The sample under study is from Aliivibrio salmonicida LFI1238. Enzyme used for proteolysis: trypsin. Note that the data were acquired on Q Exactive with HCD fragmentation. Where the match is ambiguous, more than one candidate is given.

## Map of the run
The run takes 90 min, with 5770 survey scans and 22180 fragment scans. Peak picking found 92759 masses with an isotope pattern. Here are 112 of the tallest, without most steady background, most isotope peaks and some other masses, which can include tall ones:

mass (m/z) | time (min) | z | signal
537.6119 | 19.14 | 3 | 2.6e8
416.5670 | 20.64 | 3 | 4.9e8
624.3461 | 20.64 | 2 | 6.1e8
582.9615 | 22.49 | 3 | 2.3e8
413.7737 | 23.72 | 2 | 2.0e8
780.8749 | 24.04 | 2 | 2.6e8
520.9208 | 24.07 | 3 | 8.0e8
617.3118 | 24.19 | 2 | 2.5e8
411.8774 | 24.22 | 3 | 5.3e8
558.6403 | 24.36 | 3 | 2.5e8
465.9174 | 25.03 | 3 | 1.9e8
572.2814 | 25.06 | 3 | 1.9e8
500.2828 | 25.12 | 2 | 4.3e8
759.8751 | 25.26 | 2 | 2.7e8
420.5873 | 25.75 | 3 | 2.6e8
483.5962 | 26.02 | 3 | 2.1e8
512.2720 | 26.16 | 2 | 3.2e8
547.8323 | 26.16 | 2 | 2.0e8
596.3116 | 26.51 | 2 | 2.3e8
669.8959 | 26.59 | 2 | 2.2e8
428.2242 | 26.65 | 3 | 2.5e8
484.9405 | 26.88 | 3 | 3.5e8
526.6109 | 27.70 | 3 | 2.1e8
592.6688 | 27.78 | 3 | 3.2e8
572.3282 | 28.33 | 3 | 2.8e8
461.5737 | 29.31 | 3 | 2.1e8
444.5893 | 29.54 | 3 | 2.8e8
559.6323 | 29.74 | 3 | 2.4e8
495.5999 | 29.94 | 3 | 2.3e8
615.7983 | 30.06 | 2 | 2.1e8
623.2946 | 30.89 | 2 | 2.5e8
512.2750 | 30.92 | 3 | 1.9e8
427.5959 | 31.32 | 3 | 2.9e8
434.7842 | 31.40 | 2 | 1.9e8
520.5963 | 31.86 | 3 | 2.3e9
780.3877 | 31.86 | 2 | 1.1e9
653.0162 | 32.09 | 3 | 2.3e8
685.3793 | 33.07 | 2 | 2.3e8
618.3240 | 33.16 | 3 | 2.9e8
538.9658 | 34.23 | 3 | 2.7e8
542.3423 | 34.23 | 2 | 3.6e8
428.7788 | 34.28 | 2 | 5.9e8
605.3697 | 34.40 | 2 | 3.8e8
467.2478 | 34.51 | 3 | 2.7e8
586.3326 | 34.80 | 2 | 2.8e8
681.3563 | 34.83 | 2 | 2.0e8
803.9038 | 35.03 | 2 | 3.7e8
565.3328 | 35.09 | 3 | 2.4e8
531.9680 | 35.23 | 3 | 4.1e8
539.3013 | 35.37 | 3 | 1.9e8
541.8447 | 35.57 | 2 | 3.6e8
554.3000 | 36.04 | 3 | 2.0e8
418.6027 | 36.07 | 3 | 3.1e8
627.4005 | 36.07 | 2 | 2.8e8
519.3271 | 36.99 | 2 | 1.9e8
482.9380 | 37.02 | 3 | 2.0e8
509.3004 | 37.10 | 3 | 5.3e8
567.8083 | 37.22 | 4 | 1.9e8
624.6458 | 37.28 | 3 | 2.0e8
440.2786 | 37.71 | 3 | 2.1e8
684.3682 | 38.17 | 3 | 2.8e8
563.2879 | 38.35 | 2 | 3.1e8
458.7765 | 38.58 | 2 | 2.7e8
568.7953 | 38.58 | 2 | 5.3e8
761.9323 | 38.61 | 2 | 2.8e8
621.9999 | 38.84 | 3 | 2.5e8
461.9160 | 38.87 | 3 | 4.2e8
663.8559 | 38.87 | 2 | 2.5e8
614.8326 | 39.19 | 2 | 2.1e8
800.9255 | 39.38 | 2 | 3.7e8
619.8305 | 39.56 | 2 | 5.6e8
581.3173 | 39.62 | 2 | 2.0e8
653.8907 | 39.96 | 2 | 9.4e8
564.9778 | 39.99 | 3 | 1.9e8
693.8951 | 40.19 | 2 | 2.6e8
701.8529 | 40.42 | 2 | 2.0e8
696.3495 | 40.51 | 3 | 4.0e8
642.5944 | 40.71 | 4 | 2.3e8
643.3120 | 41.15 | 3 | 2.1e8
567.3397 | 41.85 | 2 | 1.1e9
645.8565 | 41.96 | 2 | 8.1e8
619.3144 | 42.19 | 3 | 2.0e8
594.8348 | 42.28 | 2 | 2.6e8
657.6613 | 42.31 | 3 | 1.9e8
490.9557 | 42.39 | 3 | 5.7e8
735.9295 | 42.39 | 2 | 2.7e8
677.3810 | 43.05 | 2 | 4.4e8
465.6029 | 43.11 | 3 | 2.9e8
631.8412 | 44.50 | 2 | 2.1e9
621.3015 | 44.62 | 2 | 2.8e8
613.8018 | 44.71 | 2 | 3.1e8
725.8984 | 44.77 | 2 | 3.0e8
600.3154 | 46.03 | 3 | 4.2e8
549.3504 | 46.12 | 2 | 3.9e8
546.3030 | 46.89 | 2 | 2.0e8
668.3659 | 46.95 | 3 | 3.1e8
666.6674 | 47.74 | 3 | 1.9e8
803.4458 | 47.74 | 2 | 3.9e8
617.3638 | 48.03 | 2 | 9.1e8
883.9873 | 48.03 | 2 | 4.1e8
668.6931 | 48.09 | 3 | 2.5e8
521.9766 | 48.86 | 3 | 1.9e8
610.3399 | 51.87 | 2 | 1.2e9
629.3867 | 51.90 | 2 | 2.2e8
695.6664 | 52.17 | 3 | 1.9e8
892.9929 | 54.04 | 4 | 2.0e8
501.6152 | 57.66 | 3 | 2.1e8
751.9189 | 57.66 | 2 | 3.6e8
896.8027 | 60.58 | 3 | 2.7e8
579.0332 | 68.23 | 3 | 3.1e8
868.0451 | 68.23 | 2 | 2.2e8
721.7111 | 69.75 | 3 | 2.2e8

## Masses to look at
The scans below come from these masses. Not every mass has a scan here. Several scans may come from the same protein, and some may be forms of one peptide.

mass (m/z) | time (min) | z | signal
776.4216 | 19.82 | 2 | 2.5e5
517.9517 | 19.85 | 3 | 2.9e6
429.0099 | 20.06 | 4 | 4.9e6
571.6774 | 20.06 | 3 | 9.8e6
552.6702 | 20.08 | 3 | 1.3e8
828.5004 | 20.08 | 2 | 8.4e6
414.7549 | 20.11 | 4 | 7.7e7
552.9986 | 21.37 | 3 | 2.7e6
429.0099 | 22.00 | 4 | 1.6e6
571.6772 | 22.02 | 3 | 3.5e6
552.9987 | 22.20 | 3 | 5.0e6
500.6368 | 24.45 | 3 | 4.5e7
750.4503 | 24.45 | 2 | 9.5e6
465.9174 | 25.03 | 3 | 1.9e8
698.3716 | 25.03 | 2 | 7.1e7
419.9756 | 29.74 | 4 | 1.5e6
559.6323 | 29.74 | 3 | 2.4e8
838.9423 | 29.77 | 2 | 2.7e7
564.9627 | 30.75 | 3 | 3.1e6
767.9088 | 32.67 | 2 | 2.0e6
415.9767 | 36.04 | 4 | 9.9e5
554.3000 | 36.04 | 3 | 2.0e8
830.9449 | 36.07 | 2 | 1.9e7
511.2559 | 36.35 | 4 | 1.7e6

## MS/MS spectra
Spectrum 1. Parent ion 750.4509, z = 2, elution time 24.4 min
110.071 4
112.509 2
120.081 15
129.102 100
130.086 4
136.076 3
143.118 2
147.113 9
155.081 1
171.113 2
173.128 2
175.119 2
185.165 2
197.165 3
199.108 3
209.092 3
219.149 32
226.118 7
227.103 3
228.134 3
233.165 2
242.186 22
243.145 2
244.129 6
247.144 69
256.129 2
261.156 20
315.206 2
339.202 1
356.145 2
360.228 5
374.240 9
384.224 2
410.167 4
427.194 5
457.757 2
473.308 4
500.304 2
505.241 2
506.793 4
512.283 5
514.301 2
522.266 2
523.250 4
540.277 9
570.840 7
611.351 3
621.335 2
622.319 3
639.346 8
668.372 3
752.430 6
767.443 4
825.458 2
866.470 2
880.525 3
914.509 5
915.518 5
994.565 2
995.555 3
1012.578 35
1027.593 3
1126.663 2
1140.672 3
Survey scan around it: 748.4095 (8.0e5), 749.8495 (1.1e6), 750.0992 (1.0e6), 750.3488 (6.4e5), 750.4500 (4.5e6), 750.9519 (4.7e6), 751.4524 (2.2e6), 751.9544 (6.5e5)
Assigned peaks: 147.113 [y1+] | 261.156 [y2+] | 374.240 [y3+] | 473.308 [y4+] | 915.518 [y9+] | 1012.578 [y10+] | 506.793 [y10++] | 1140.672 [y11+] | 570.840 [y11++] | 247.144 [b2+] | 360.228 [b3+] | 914.509 [b9+] | 457.757 [b9++] | 1027.593 [b10+] | 514.301 [b10++] | 1126.663 [b11+] | 129.102 [y1-H2O+] | 130.086 [y1-NH3+] | 243.145 [y2-H2O+] | 244.129 [y2-NH3+] | 994.565 [y10-H2O+] | 995.555 [y10-NH3+] | 219.149 [a2+] | 155.081 [internal PG] | 228.134 [internal NI] | 242.186 [internal IK] | 256.129 [internal PGT] | 384.224 [internal KPGT] | 427.194 [internal PGTGN] | 540.277 [internal PGTGNI] | 120.081 [imm. F]
Top candidate: VFIKPGTGNIVINK
Est. probability: 99%
Other possibilities: none close
From: Small ribosomal subunit protein uS9 (rpsI, B6ELJ4)

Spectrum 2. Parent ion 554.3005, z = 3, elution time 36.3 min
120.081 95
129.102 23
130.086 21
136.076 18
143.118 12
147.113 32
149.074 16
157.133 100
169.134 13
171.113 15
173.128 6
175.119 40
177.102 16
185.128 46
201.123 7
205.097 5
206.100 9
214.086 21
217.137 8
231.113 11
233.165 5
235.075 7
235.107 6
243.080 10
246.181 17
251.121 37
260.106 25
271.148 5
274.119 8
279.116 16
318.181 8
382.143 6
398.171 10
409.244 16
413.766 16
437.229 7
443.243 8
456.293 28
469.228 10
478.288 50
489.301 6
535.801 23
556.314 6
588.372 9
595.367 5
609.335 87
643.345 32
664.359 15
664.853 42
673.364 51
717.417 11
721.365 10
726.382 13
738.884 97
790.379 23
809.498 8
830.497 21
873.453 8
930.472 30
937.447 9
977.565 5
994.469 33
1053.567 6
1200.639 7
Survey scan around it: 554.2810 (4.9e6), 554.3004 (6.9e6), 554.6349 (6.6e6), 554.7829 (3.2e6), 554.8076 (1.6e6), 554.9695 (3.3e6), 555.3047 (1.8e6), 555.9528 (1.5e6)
Assigned peaks: 175.119 [y1+] | 456.293 [y4+] | 413.766 [y7++] | 478.288 [y8++] | 535.801 [y9++] | 609.335 [y10++] | 673.364 [y11++] | 738.884 [y12++] | 185.128 [b2+] | 595.367 [y5-NH3+] | 809.498 [y7-NH3+] | 1053.567 [y9-NH3+] | 1200.639 [y10-NH3+] | 664.359 [y11-H2O++] | 664.853 [y11-NH3++] | 157.133 [a2+] | 260.106 [internal MQ] | 120.081 [imm. F]
Top candidate: ALMQFDETLRPALR
Est. probability: 99%
Other possibilities: none close
From: Small ribosomal subunit protein uS9 (rpsI, B6ELJ4)
Probable second peptide in the scan: LGFM(ox)SFYVK/2 at m/z 554.28, with 147.113 [y1+] | 171.113 [b2+] | 246.181 [y2+] | 318.181 [b3+] | 409.244 [y3+] | 556.314 [y4+] | 643.345 [y5+] | 790.379 [y6+] | 937.447 [y7+] | 994.469 [y8+]

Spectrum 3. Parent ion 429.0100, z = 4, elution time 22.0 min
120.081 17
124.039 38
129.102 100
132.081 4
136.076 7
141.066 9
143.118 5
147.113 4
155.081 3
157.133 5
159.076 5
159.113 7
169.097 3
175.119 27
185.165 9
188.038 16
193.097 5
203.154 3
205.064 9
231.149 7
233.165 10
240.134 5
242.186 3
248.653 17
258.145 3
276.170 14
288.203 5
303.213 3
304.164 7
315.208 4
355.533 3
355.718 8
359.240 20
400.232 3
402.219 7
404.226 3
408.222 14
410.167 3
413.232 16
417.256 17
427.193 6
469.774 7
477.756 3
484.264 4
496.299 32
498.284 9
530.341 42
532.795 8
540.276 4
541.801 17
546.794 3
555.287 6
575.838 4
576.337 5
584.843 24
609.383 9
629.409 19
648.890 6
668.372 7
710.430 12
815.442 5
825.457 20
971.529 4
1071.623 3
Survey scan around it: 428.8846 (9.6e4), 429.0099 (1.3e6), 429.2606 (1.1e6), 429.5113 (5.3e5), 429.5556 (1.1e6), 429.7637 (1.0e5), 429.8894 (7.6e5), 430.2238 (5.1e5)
Assigned peaks: 175.119 [y1+] | 303.213 [y2+] | 530.341 [y4+] | 629.409 [y5+] | 315.208 [y5++] | 1071.623 [y10+] | 584.843 [y11++] | 304.164 [b2+] | 971.529 [b9+] | 648.890 [b12++] | 400.232 [y3-NH3+] | 575.838 [y11-H2O++] | 477.756 [b9-NH3++] | 129.102 [a1+] | 276.170 [a2+] | 141.066 [internal GT-H2O] | 155.081 [internal PG] | 159.076 [internal GT] | 242.186 [internal IK] | 427.193 [internal PGTGN] | 540.276 [internal PGTGNI] | 120.081 [imm. F]
Top candidate: (cam)-VFIKPGTGNIVINKR
Est. probability: 70%
Other possibilities: another sequence or form (30%)
From: Small ribosomal subunit protein uS9 (rpsI, B6ELJ4), if the peptide is right

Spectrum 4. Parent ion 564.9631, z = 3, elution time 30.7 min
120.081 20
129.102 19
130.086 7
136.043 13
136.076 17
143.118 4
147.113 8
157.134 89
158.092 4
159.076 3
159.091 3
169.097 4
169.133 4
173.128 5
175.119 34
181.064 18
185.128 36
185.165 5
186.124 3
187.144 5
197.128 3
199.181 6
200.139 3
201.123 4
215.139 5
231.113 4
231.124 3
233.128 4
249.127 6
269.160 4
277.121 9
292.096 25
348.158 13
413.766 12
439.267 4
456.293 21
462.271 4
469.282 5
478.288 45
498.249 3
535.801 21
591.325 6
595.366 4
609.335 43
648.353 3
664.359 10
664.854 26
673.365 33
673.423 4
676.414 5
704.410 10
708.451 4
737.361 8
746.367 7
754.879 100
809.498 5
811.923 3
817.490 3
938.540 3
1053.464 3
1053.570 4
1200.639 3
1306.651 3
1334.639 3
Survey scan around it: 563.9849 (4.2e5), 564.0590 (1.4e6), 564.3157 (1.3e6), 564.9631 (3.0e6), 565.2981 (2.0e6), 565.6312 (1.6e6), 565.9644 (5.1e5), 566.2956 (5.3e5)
Against scan 2, this peptide measures about 31.99 Da heavier. Shared peaks include scan 2's b2+, y1+, y4+, y7++, y8++, y9++, y10++ and y11++. Moved by the same mass, divided by the ion's charge: scan 2's y12++ to 754.879.
Assigned peaks: 175.119 [y1+] | 456.293 [y4+] | 413.766 [y7++] | 478.288 [y8++] | 535.801 [y9++] | 609.335 [y10++] | 673.365 [y11++] | 754.879 [y12++] | 185.128 [b2+] | 348.158 [b3+] | 1334.639 [b11+] | 158.092 [y1-NH3+] | 439.267 [y4-NH3+] | 595.366 [y5-NH3+] | 708.451 [y6-NH3+] | 809.498 [y7-NH3+] | 938.540 [y8-NH3+] | 469.282 [y8-H2O++] | 1053.570 [y9-NH3+] | 1200.639 [y10-NH3+] | 664.359 [y11-H2O++] | 664.854 [y11-NH3++] | 746.367 [y12-NH3++] | 157.134 [a2+] | 1306.651 [a11+] | 169.097 [internal PA] | 187.144 [internal TL-CO] | 197.128 [internal TL-H2O] | 215.139 [internal TL] | 249.127 [internal LM(diox)-CO] | 277.121 [internal LM(diox)] | 292.096 [internal M(diox)Q] | 120.081 [imm. F]
Top candidate: ALM(diox)QFDETLRPALR
Est. probability: 90%
Other possibilities: none close
From: Small ribosomal subunit protein uS9 (rpsI, B6ELJ4)

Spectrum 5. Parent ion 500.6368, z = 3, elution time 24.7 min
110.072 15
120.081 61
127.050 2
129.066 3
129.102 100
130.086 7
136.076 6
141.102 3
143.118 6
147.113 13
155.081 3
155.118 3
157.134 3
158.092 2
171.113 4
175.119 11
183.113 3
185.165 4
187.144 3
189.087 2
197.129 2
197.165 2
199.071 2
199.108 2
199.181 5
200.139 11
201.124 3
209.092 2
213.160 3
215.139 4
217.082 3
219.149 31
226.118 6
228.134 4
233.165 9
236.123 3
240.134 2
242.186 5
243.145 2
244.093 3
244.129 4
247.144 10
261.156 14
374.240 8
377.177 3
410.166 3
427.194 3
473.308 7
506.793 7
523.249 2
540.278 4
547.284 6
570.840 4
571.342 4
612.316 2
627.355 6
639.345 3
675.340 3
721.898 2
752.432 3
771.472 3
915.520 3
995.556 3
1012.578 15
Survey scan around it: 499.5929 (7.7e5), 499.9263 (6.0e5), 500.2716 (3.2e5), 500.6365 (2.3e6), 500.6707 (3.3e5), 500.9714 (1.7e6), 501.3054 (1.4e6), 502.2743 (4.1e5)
Same neutral mass as scan 1, in a different charge state and at about the same time. The peaks in common include scan 1's y1+, y2+, y3+, y4+, y9+, y10+, y10++ and y11++.
Assigned peaks: 147.113 [y1+] | 261.156 [y2+] | 374.240 [y3+] | 473.308 [y4+] | 915.520 [y9+] | 1012.578 [y10+] | 506.793 [y10++] | 570.840 [y11++] | 247.144 [b2+] | 129.102 [y1-H2O+] | 130.086 [y1-NH3+] | 243.145 [y2-H2O+] | 244.129 [y2-NH3+] | 995.556 [y10-NH3+] | 219.149 [a2+] | 427.194 [internal PGTGN] | 540.278 [internal PGTGNI] | 120.081 [imm. F] | 571.342 [y11++ iso1]
Top candidate: VFIKPGTGNIVINK
Est. probability: 99%
Other possibilities: none close
From: Small ribosomal subunit protein uS9 (rpsI, B6ELJ4)

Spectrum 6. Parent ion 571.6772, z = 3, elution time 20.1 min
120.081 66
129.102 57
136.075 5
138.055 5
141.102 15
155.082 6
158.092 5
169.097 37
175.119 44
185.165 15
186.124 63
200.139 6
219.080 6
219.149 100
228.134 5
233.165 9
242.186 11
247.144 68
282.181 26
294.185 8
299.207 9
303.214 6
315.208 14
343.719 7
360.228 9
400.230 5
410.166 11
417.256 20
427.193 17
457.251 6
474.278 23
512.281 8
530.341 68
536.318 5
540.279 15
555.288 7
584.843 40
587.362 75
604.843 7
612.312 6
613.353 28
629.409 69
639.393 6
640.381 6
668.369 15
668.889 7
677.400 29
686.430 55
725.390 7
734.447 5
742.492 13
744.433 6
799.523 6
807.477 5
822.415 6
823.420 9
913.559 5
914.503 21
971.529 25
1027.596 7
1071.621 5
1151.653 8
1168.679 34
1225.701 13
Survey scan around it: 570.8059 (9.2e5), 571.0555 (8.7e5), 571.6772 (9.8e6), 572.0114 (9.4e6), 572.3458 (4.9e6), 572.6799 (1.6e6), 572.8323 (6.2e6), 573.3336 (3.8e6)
Assigned peaks: none
Top candidate: unassigned

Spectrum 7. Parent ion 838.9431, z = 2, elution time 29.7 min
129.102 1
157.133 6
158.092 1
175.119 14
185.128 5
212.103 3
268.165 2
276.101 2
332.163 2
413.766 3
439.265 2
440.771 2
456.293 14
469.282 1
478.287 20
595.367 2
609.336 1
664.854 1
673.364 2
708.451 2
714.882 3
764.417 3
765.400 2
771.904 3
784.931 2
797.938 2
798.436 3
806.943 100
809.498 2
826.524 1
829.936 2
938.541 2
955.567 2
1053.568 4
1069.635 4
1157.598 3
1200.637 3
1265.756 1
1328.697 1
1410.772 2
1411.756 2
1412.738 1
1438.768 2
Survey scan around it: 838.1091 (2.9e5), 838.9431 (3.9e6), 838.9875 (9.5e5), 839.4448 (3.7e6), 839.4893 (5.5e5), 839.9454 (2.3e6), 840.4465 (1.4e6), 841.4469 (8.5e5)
Compared with scan 2, the neutral mass is about 15.99 Da heavier. Recurring here: that scan's b2+, y1+, y4+, y7++, y8++, y10++ and y11++.
Assigned peaks: 175.119 [y1+] | 456.293 [y4+] | 826.524 [y7+] | 413.766 [y7++] | 955.567 [y8+] | 478.287 [y8++] | 609.336 [y10++] | 673.364 [y11++] | 185.128 [b2+] | 332.163 [b3+] | 158.092 [y1-NH3+] | 439.265 [y4-NH3+] | 595.367 [y5-NH3+] | 708.451 [y6-NH3+] | 809.498 [y7-NH3+] | 938.541 [y8-NH3+] | 469.282 [y8-H2O++] | 1053.568 [y9-NH3+] | 1200.637 [y10-NH3+] | 1328.697 [y11-NH3+] | 664.854 [y11-NH3++] | 268.165 [b3-CH4SO+] | 1157.598 [b10-CH4SO+] | 1438.768 [b13-CH4SO+] | 157.133 [a2+] | 806.943 [p-CH4SO++] | 829.936 [p-H2O++]
Top candidate: ALM(ox)QFDETLRPALR
Est. probability: 99%
Other possibilities: none close
From: Small ribosomal subunit protein uS9 (rpsI, B6ELJ4)

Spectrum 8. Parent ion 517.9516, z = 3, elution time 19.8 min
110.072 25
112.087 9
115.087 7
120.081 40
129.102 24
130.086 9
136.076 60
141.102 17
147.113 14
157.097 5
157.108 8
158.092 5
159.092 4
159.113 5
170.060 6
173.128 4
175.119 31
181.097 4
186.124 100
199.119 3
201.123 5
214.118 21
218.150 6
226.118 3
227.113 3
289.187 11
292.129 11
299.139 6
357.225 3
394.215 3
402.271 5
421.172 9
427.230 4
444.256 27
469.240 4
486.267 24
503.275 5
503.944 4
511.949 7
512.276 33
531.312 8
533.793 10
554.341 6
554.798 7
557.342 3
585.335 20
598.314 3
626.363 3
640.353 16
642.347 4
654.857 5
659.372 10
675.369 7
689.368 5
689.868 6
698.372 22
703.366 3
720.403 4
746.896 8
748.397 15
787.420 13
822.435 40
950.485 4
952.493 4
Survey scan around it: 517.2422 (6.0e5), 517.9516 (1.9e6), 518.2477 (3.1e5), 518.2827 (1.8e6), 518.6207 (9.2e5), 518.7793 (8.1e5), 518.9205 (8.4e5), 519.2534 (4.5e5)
Assigned peaks: 175.119 [y1+] | 444.256 [y4+] | 533.793 [y9++] | 598.314 [y10++] | 654.857 [y11++] | 698.372 [y12++] | 357.225 [b3+] | 486.267 [b4+] | 585.335 [b5+] | 748.397 [b6+] | 952.493 [b8+] | 554.798 [b9++] | 689.368 [b12++] | 157.108 [y1-H2O+] | 158.092 [y1-NH3+] | 427.230 [y4-NH3+] | 214.118 [y4-NH3++] | 640.353 [y6-NH3+] | 787.420 [y7-NH3+] | 394.215 [y7-NH3++] | 950.485 [y8-NH3+] | 227.113 [b2-NH3+] | 469.240 [b4-NH3+] | 557.342 [a5+] | 720.403 [a6+] | 511.949 [p-H2O+++] | 512.276 [p-NH3+++] | 173.128 [internal SL-CO] | 201.123 [internal SL] | 112.087 [imm. R-NH3] | 120.081 [imm. F] | 136.076 [imm. Y] | 689.868 [b12++ iso1]
Top candidate: RSLEVYFGRPTAR
Est. probability: 99%
Other possibilities: none close
From: Small ribosomal subunit protein uS9 (rpsI, B6ELJ4)

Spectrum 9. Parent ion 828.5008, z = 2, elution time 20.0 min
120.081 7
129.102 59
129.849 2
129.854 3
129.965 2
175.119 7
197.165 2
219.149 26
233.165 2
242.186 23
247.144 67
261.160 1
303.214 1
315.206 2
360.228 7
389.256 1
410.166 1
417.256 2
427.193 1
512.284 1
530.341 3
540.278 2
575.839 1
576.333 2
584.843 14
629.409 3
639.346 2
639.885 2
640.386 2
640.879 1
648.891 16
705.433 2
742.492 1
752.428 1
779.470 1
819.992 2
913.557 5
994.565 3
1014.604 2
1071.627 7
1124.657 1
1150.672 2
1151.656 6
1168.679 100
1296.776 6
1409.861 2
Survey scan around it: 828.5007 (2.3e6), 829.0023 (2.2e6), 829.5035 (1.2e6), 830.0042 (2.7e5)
Against scan 5, this peptide measures about 156.10 Da heavier. Shared peaks include scan 5's b2+. Shifted by that mass: scan 5's y1+ to 303.214 (y2+ here), y2+ to 417.256 (y3+ here), y3+ to 530.341 (y4+ here), y4+ to 629.409 (y5+ here), y9+ to 1071.627 (y10+ here).
Assigned peaks: 175.119 [y1+] | 303.214 [y2+] | 417.256 [y3+] | 530.341 [y4+] | 629.409 [y5+] | 742.492 [y6+] | 913.557 [y8+] | 1014.604 [y9+] | 1071.627 [y10+] | 1168.679 [y11+] | 584.843 [y11++] | 1296.776 [y12+] | 648.891 [y12++] | 1409.861 [y13+] | 705.433 [y13++] | 247.144 [b2+] | 360.228 [b3+] | 1150.672 [y11-H2O+] | 1151.656 [y11-NH3+] | 575.839 [y11-H2O++] | 576.333 [y11-NH3++] | 639.885 [y12-H2O++] | 219.149 [a2+] | 819.992 [p-NH3++] | 233.165 [internal FI-CO] | 242.186 [internal IK] | 261.160 [internal FI] | 389.256 [internal FIK] | 427.193 [internal PGTGN] | 540.278 [internal PGTGNI] | 120.081 [imm. F] | 640.386 [y12-H2O++ iso1]
Top candidate: VFIKPGTGNIVINKR
Est. probability: 99%
Other possibilities: none close
From: Small ribosomal subunit protein uS9 (rpsI, B6ELJ4)

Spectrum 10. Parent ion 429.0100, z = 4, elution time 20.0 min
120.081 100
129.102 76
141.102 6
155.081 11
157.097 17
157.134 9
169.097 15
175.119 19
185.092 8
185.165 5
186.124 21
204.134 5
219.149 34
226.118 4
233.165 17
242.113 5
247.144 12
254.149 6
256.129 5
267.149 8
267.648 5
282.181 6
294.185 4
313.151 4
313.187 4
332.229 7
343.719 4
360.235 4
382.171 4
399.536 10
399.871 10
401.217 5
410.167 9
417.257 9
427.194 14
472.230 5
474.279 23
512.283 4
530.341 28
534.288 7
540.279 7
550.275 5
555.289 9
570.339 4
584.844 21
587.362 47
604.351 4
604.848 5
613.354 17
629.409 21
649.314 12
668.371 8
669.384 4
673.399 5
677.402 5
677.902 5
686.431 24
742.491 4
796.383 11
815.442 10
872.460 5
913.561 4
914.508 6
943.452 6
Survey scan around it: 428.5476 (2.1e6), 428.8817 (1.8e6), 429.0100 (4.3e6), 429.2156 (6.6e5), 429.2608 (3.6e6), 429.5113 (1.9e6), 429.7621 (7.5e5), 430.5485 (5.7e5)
Compared with scan 9, this peptide measures about 57.02 Da heavier. Shared peaks include that scan's b2+ and y1+. Moved by the same mass, divided by the ion's charge: that scan's y3+ to 474.279, y4+ to 587.362, y5+ to 686.431, y11++ to 613.354.
Assigned peaks: 175.119 [y1+] | 474.279 [y3+] | 587.362 [y4+] | 294.185 [y4++] | 686.431 [y5+] | 343.719 [y5++] | 913.561 [y7+] | 613.354 [y11++] | 247.144 [b2+] | 914.508 [b9+] | 677.402 [b13++] | 570.339 [y4-NH3+] | 604.351 [y11-H2O++] | 313.187 [b6-NH3++] | 219.149 [a2+] | 155.081 [internal PG] | 256.129 [internal PGT] | 313.151 [internal PGTG] | 427.194 [internal PGTGN] | 540.279 [internal PGTGNI] | 120.081 [imm. F] | 604.848 [y11-H2O++ iso1] | 677.902 [b13++ iso1]
Top candidate: VFIKPGTGNIVINK(cam)R
Est. probability: 75%
Other possibilities: another sequence or form (25%)
From: Small ribosomal subunit protein uS9 (rpsI, B6ELJ4), if the peptide is right

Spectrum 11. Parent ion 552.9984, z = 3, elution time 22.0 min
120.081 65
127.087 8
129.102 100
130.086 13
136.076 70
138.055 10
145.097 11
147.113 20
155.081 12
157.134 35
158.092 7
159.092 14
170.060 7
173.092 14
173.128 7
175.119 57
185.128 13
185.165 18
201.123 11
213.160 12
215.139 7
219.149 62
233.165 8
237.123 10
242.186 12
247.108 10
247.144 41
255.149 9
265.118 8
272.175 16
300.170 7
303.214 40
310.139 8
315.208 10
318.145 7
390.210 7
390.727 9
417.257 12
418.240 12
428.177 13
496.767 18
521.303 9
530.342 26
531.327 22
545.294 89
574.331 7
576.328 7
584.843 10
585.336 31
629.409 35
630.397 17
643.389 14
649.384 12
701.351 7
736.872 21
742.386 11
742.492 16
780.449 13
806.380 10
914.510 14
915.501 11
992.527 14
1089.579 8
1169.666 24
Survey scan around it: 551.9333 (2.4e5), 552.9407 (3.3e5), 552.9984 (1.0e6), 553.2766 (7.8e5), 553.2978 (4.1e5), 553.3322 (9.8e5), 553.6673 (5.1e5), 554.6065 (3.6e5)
Compared with scan 9, the neutral mass is about 0.99 Da heavier. Shared peaks include scan 9's b2+, y1+, y2+, y3+, y4+, y5+ and y6+. Moved by the same mass, divided by the ion's charge: scan 9's y11+ to 1169.666, y11++ to 585.336, y12++ to 649.384.
Assigned peaks: 175.119 [y1+] | 303.214 [y2+] | 417.257 [y3+] | 530.342 [y4+] | 629.409 [y5+] | 315.208 [y5++] | 742.492 [y6+] | 1169.666 [y11+] | 585.336 [y11++] | 649.384 [y12++] | 247.144 [b2+] | 915.501 [b9+] | 158.092 [y1-NH3+] | 576.328 [y11-H2O++] | 219.149 [a2+] | 428.177 [internal PGTGN(deam)] | 120.081 [imm. F]
Top candidate: VFIKPGTGN(deam)IVINKR
Est. probability: 80%
Other possibilities: another sequence or form (20%)
From: Small ribosomal subunit protein uS9 (rpsI, B6ELJ4), if the peptide is right

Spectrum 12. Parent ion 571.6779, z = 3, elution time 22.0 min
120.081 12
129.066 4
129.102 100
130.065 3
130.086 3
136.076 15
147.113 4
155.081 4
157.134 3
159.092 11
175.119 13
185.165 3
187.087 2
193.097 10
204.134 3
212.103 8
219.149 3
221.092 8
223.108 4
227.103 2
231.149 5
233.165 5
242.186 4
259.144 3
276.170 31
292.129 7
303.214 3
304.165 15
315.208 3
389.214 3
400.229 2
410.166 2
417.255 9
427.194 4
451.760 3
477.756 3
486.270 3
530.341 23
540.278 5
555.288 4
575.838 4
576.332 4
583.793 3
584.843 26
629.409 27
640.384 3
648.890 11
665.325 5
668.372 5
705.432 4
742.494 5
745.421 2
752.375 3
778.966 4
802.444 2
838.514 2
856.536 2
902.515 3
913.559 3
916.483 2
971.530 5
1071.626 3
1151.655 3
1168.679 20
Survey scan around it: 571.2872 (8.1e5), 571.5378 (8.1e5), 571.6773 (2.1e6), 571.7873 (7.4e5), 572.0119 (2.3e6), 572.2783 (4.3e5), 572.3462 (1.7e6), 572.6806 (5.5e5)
Against scan 9, this peptide measures about 57.02 Da heavier. Recurring here: that scan's y4+, y5+, y6+, y8+, y10+, y11+, y11++ and y13++. Shifted by that mass: scan 9's b2+ to 304.165.
Assigned peaks: 175.119 [y1+] | 303.214 [y2+] | 530.341 [y4+] | 629.409 [y5+] | 315.208 [y5++] | 742.494 [y6+] | 856.536 [y7+] | 913.559 [y8+] | 1071.626 [y10+] | 1168.679 [y11+] | 584.843 [y11++] | 705.432 [y13++] | 778.966 [y14++] | 304.165 [b2+] | 971.530 [b9+] | 486.270 [b9++] | 648.890 [b12++] | 400.229 [y3-NH3+] | 1151.655 [y11-NH3+] | 575.838 [y11-H2O++] | 576.332 [y11-NH3++] | 477.756 [b9-NH3++] | 129.102 [a1+] | 276.170 [a2+] | 155.081 [internal PG] | 242.186 [internal IK] | 427.194 [internal PGTGN] | 540.278 [internal PGTGNI] | 120.081 [imm. F]
Top candidate: (cam)-VFIKPGTGNIVINKR
Est. probability: 85%
Other possibilities: another sequence or form (15%)
From: Small ribosomal subunit protein uS9 (rpsI, B6ELJ4)

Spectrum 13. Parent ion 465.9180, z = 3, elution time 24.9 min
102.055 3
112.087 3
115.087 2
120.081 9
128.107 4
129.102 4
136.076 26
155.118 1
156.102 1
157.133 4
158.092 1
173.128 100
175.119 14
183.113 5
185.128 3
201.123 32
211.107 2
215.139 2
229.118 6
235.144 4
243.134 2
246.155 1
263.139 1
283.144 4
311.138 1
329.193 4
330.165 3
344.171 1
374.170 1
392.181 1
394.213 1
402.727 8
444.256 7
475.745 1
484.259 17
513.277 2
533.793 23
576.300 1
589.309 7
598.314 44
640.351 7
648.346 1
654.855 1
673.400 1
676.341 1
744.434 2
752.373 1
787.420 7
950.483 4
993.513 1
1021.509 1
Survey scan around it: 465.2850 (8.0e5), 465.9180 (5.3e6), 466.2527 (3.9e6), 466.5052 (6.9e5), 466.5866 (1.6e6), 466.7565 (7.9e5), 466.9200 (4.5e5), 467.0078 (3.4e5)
Compared with scan 8, this peptide measures about 156.10 Da lighter. Recurring here: that scan's y1+, y4+, y9++, y10++ and y11++. Moved by the same mass: that scan's b3+ to 201.123 (b2+ here), b4+ to 330.165 (b3+ here).
Assigned peaks: 175.119 [y1+] | 246.155 [y2+] | 444.256 [y4+] | 329.193 [y6++] | 402.727 [y7++] | 484.259 [y8++] | 533.793 [y9++] | 598.314 [y10++] | 654.855 [y11++] | 201.123 [b2+] | 330.165 [b3+] | 158.092 [y1-NH3+] | 640.351 [y6-NH3+] | 787.420 [y7-NH3+] | 394.213 [y7-NH3++] | 950.483 [y8-NH3+] | 475.745 [y8-NH3++] | 589.309 [y10-H2O++] | 183.113 [b2-H2O+] | 173.128 [a2+] | 211.107 [internal EV-H2O] | 215.139 [internal LE-CO] | 229.118 [internal EV] | 235.144 [internal VY-CO] | 243.134 [internal LE] | 263.139 [internal VY] | 283.144 [internal YF-CO] | 311.138 [internal YF] | 374.170 [internal EVY-H2O] | 392.181 [internal EVY] | 102.055 [imm. E] | 112.087 [imm. R-NH3] | 120.081 [imm. F] | 136.076 [imm. Y]
Top candidate: SLEVYFGRPTAR
Est. probability: 99%
Other possibilities: none close
From: Small ribosomal subunit protein uS9 (rpsI, B6ELJ4)

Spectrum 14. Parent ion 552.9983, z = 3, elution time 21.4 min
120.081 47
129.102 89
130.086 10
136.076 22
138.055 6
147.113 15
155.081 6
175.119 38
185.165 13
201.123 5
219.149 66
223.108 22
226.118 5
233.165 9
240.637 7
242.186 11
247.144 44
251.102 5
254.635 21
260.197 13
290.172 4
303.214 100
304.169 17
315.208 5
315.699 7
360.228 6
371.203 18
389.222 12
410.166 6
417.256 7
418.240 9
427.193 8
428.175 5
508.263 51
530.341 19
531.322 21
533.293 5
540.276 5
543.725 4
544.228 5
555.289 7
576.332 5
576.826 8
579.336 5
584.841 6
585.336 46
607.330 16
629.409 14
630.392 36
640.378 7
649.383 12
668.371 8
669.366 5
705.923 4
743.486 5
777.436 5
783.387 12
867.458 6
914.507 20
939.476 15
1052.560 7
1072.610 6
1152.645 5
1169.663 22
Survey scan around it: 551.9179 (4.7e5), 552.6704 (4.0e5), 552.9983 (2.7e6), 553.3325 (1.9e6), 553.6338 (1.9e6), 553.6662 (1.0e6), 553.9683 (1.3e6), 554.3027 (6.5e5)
Against scan 9, this peptide measures about 0.99 Da heavier. Recurring here: that scan's b2+, b3+, y1+ and y2+. Shifted by that mass: scan 9's y3+ to 418.240, y4+ to 531.322, y5+ to 630.392, y10+ to 1072.610, y11+ to 1169.663.
Assigned peaks: 175.119 [y1+] | 303.214 [y2+] | 418.240 [y3+] | 531.322 [y4+] | 630.392 [y5+] | 315.699 [y5++] | 1072.610 [y10+] | 1169.663 [y11+] | 585.336 [y11++] | 649.383 [y12++] | 705.923 [y13++] | 247.144 [b2+] | 360.228 [b3+] | 914.507 [b9+] | 1152.645 [y11-NH3+] | 576.332 [y11-H2O++] | 576.826 [y11-NH3++] | 640.378 [y12-H2O++] | 219.149 [a2+] | 155.081 [internal PG] | 242.186 [internal IK] | 427.193 [internal PGTGN] | 540.276 [internal PGTGNI] | 120.081 [imm. F]
Top candidate: VFIKPGTGNIVIN(deam)KR
Est. probability: 98%
Other possibilities: none close
From: Small ribosomal subunit protein uS9 (rpsI, B6ELJ4)

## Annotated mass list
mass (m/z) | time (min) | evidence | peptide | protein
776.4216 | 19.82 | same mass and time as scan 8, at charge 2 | RSLEVYFGRPTAR | rpsI
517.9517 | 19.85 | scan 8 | RSLEVYFGRPTAR | rpsI
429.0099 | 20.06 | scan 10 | VFIKPGTGNIVINK(cam)R (uncertain) | rpsI, if the peptide is right
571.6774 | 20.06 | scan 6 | no label | -
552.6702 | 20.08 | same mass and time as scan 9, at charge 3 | VFIKPGTGNIVINKR | rpsI
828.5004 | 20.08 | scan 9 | VFIKPGTGNIVINKR | rpsI
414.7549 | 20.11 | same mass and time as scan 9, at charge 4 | VFIKPGTGNIVINKR | rpsI
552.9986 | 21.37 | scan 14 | VFIKPGTGNIVIN(deam)KR | rpsI
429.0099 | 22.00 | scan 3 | (cam)-VFIKPGTGNIVINKR (uncertain) | rpsI, if the peptide is right
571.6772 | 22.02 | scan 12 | (cam)-VFIKPGTGNIVINKR | rpsI
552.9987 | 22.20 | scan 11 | VFIKPGTGN(deam)IVINKR (uncertain) | rpsI, if the peptide is right
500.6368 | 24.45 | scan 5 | VFIKPGTGNIVINK | rpsI
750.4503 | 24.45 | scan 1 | VFIKPGTGNIVINK | rpsI
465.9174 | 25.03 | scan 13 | SLEVYFGRPTAR | rpsI
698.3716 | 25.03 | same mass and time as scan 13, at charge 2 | SLEVYFGRPTAR | rpsI
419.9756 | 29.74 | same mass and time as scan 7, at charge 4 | ALM(ox)QFDETLRPALR | rpsI
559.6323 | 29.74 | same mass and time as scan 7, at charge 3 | ALM(ox)QFDETLRPALR | rpsI
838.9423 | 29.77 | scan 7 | ALM(ox)QFDETLRPALR | rpsI
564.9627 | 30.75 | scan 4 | ALM(diox)QFDETLRPALR | rpsI
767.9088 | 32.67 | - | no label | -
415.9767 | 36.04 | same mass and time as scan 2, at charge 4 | ALMQFDETLRPALR | rpsI
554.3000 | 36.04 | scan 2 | ALMQFDETLRPALR | rpsI
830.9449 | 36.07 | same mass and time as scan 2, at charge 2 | ALMQFDETLRPALR | rpsI
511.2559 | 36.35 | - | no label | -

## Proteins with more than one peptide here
- Scans 1, 2, 4, 5, 7, 8, 9, 12, 13 and 14: 5 peptides of Small ribosomal subunit protein uS9 (rpsI, B6ELJ4). These scans cover residues 19-45 and 86-99 of its 130 residues. Scans 3, 10 and 11 may belong here too.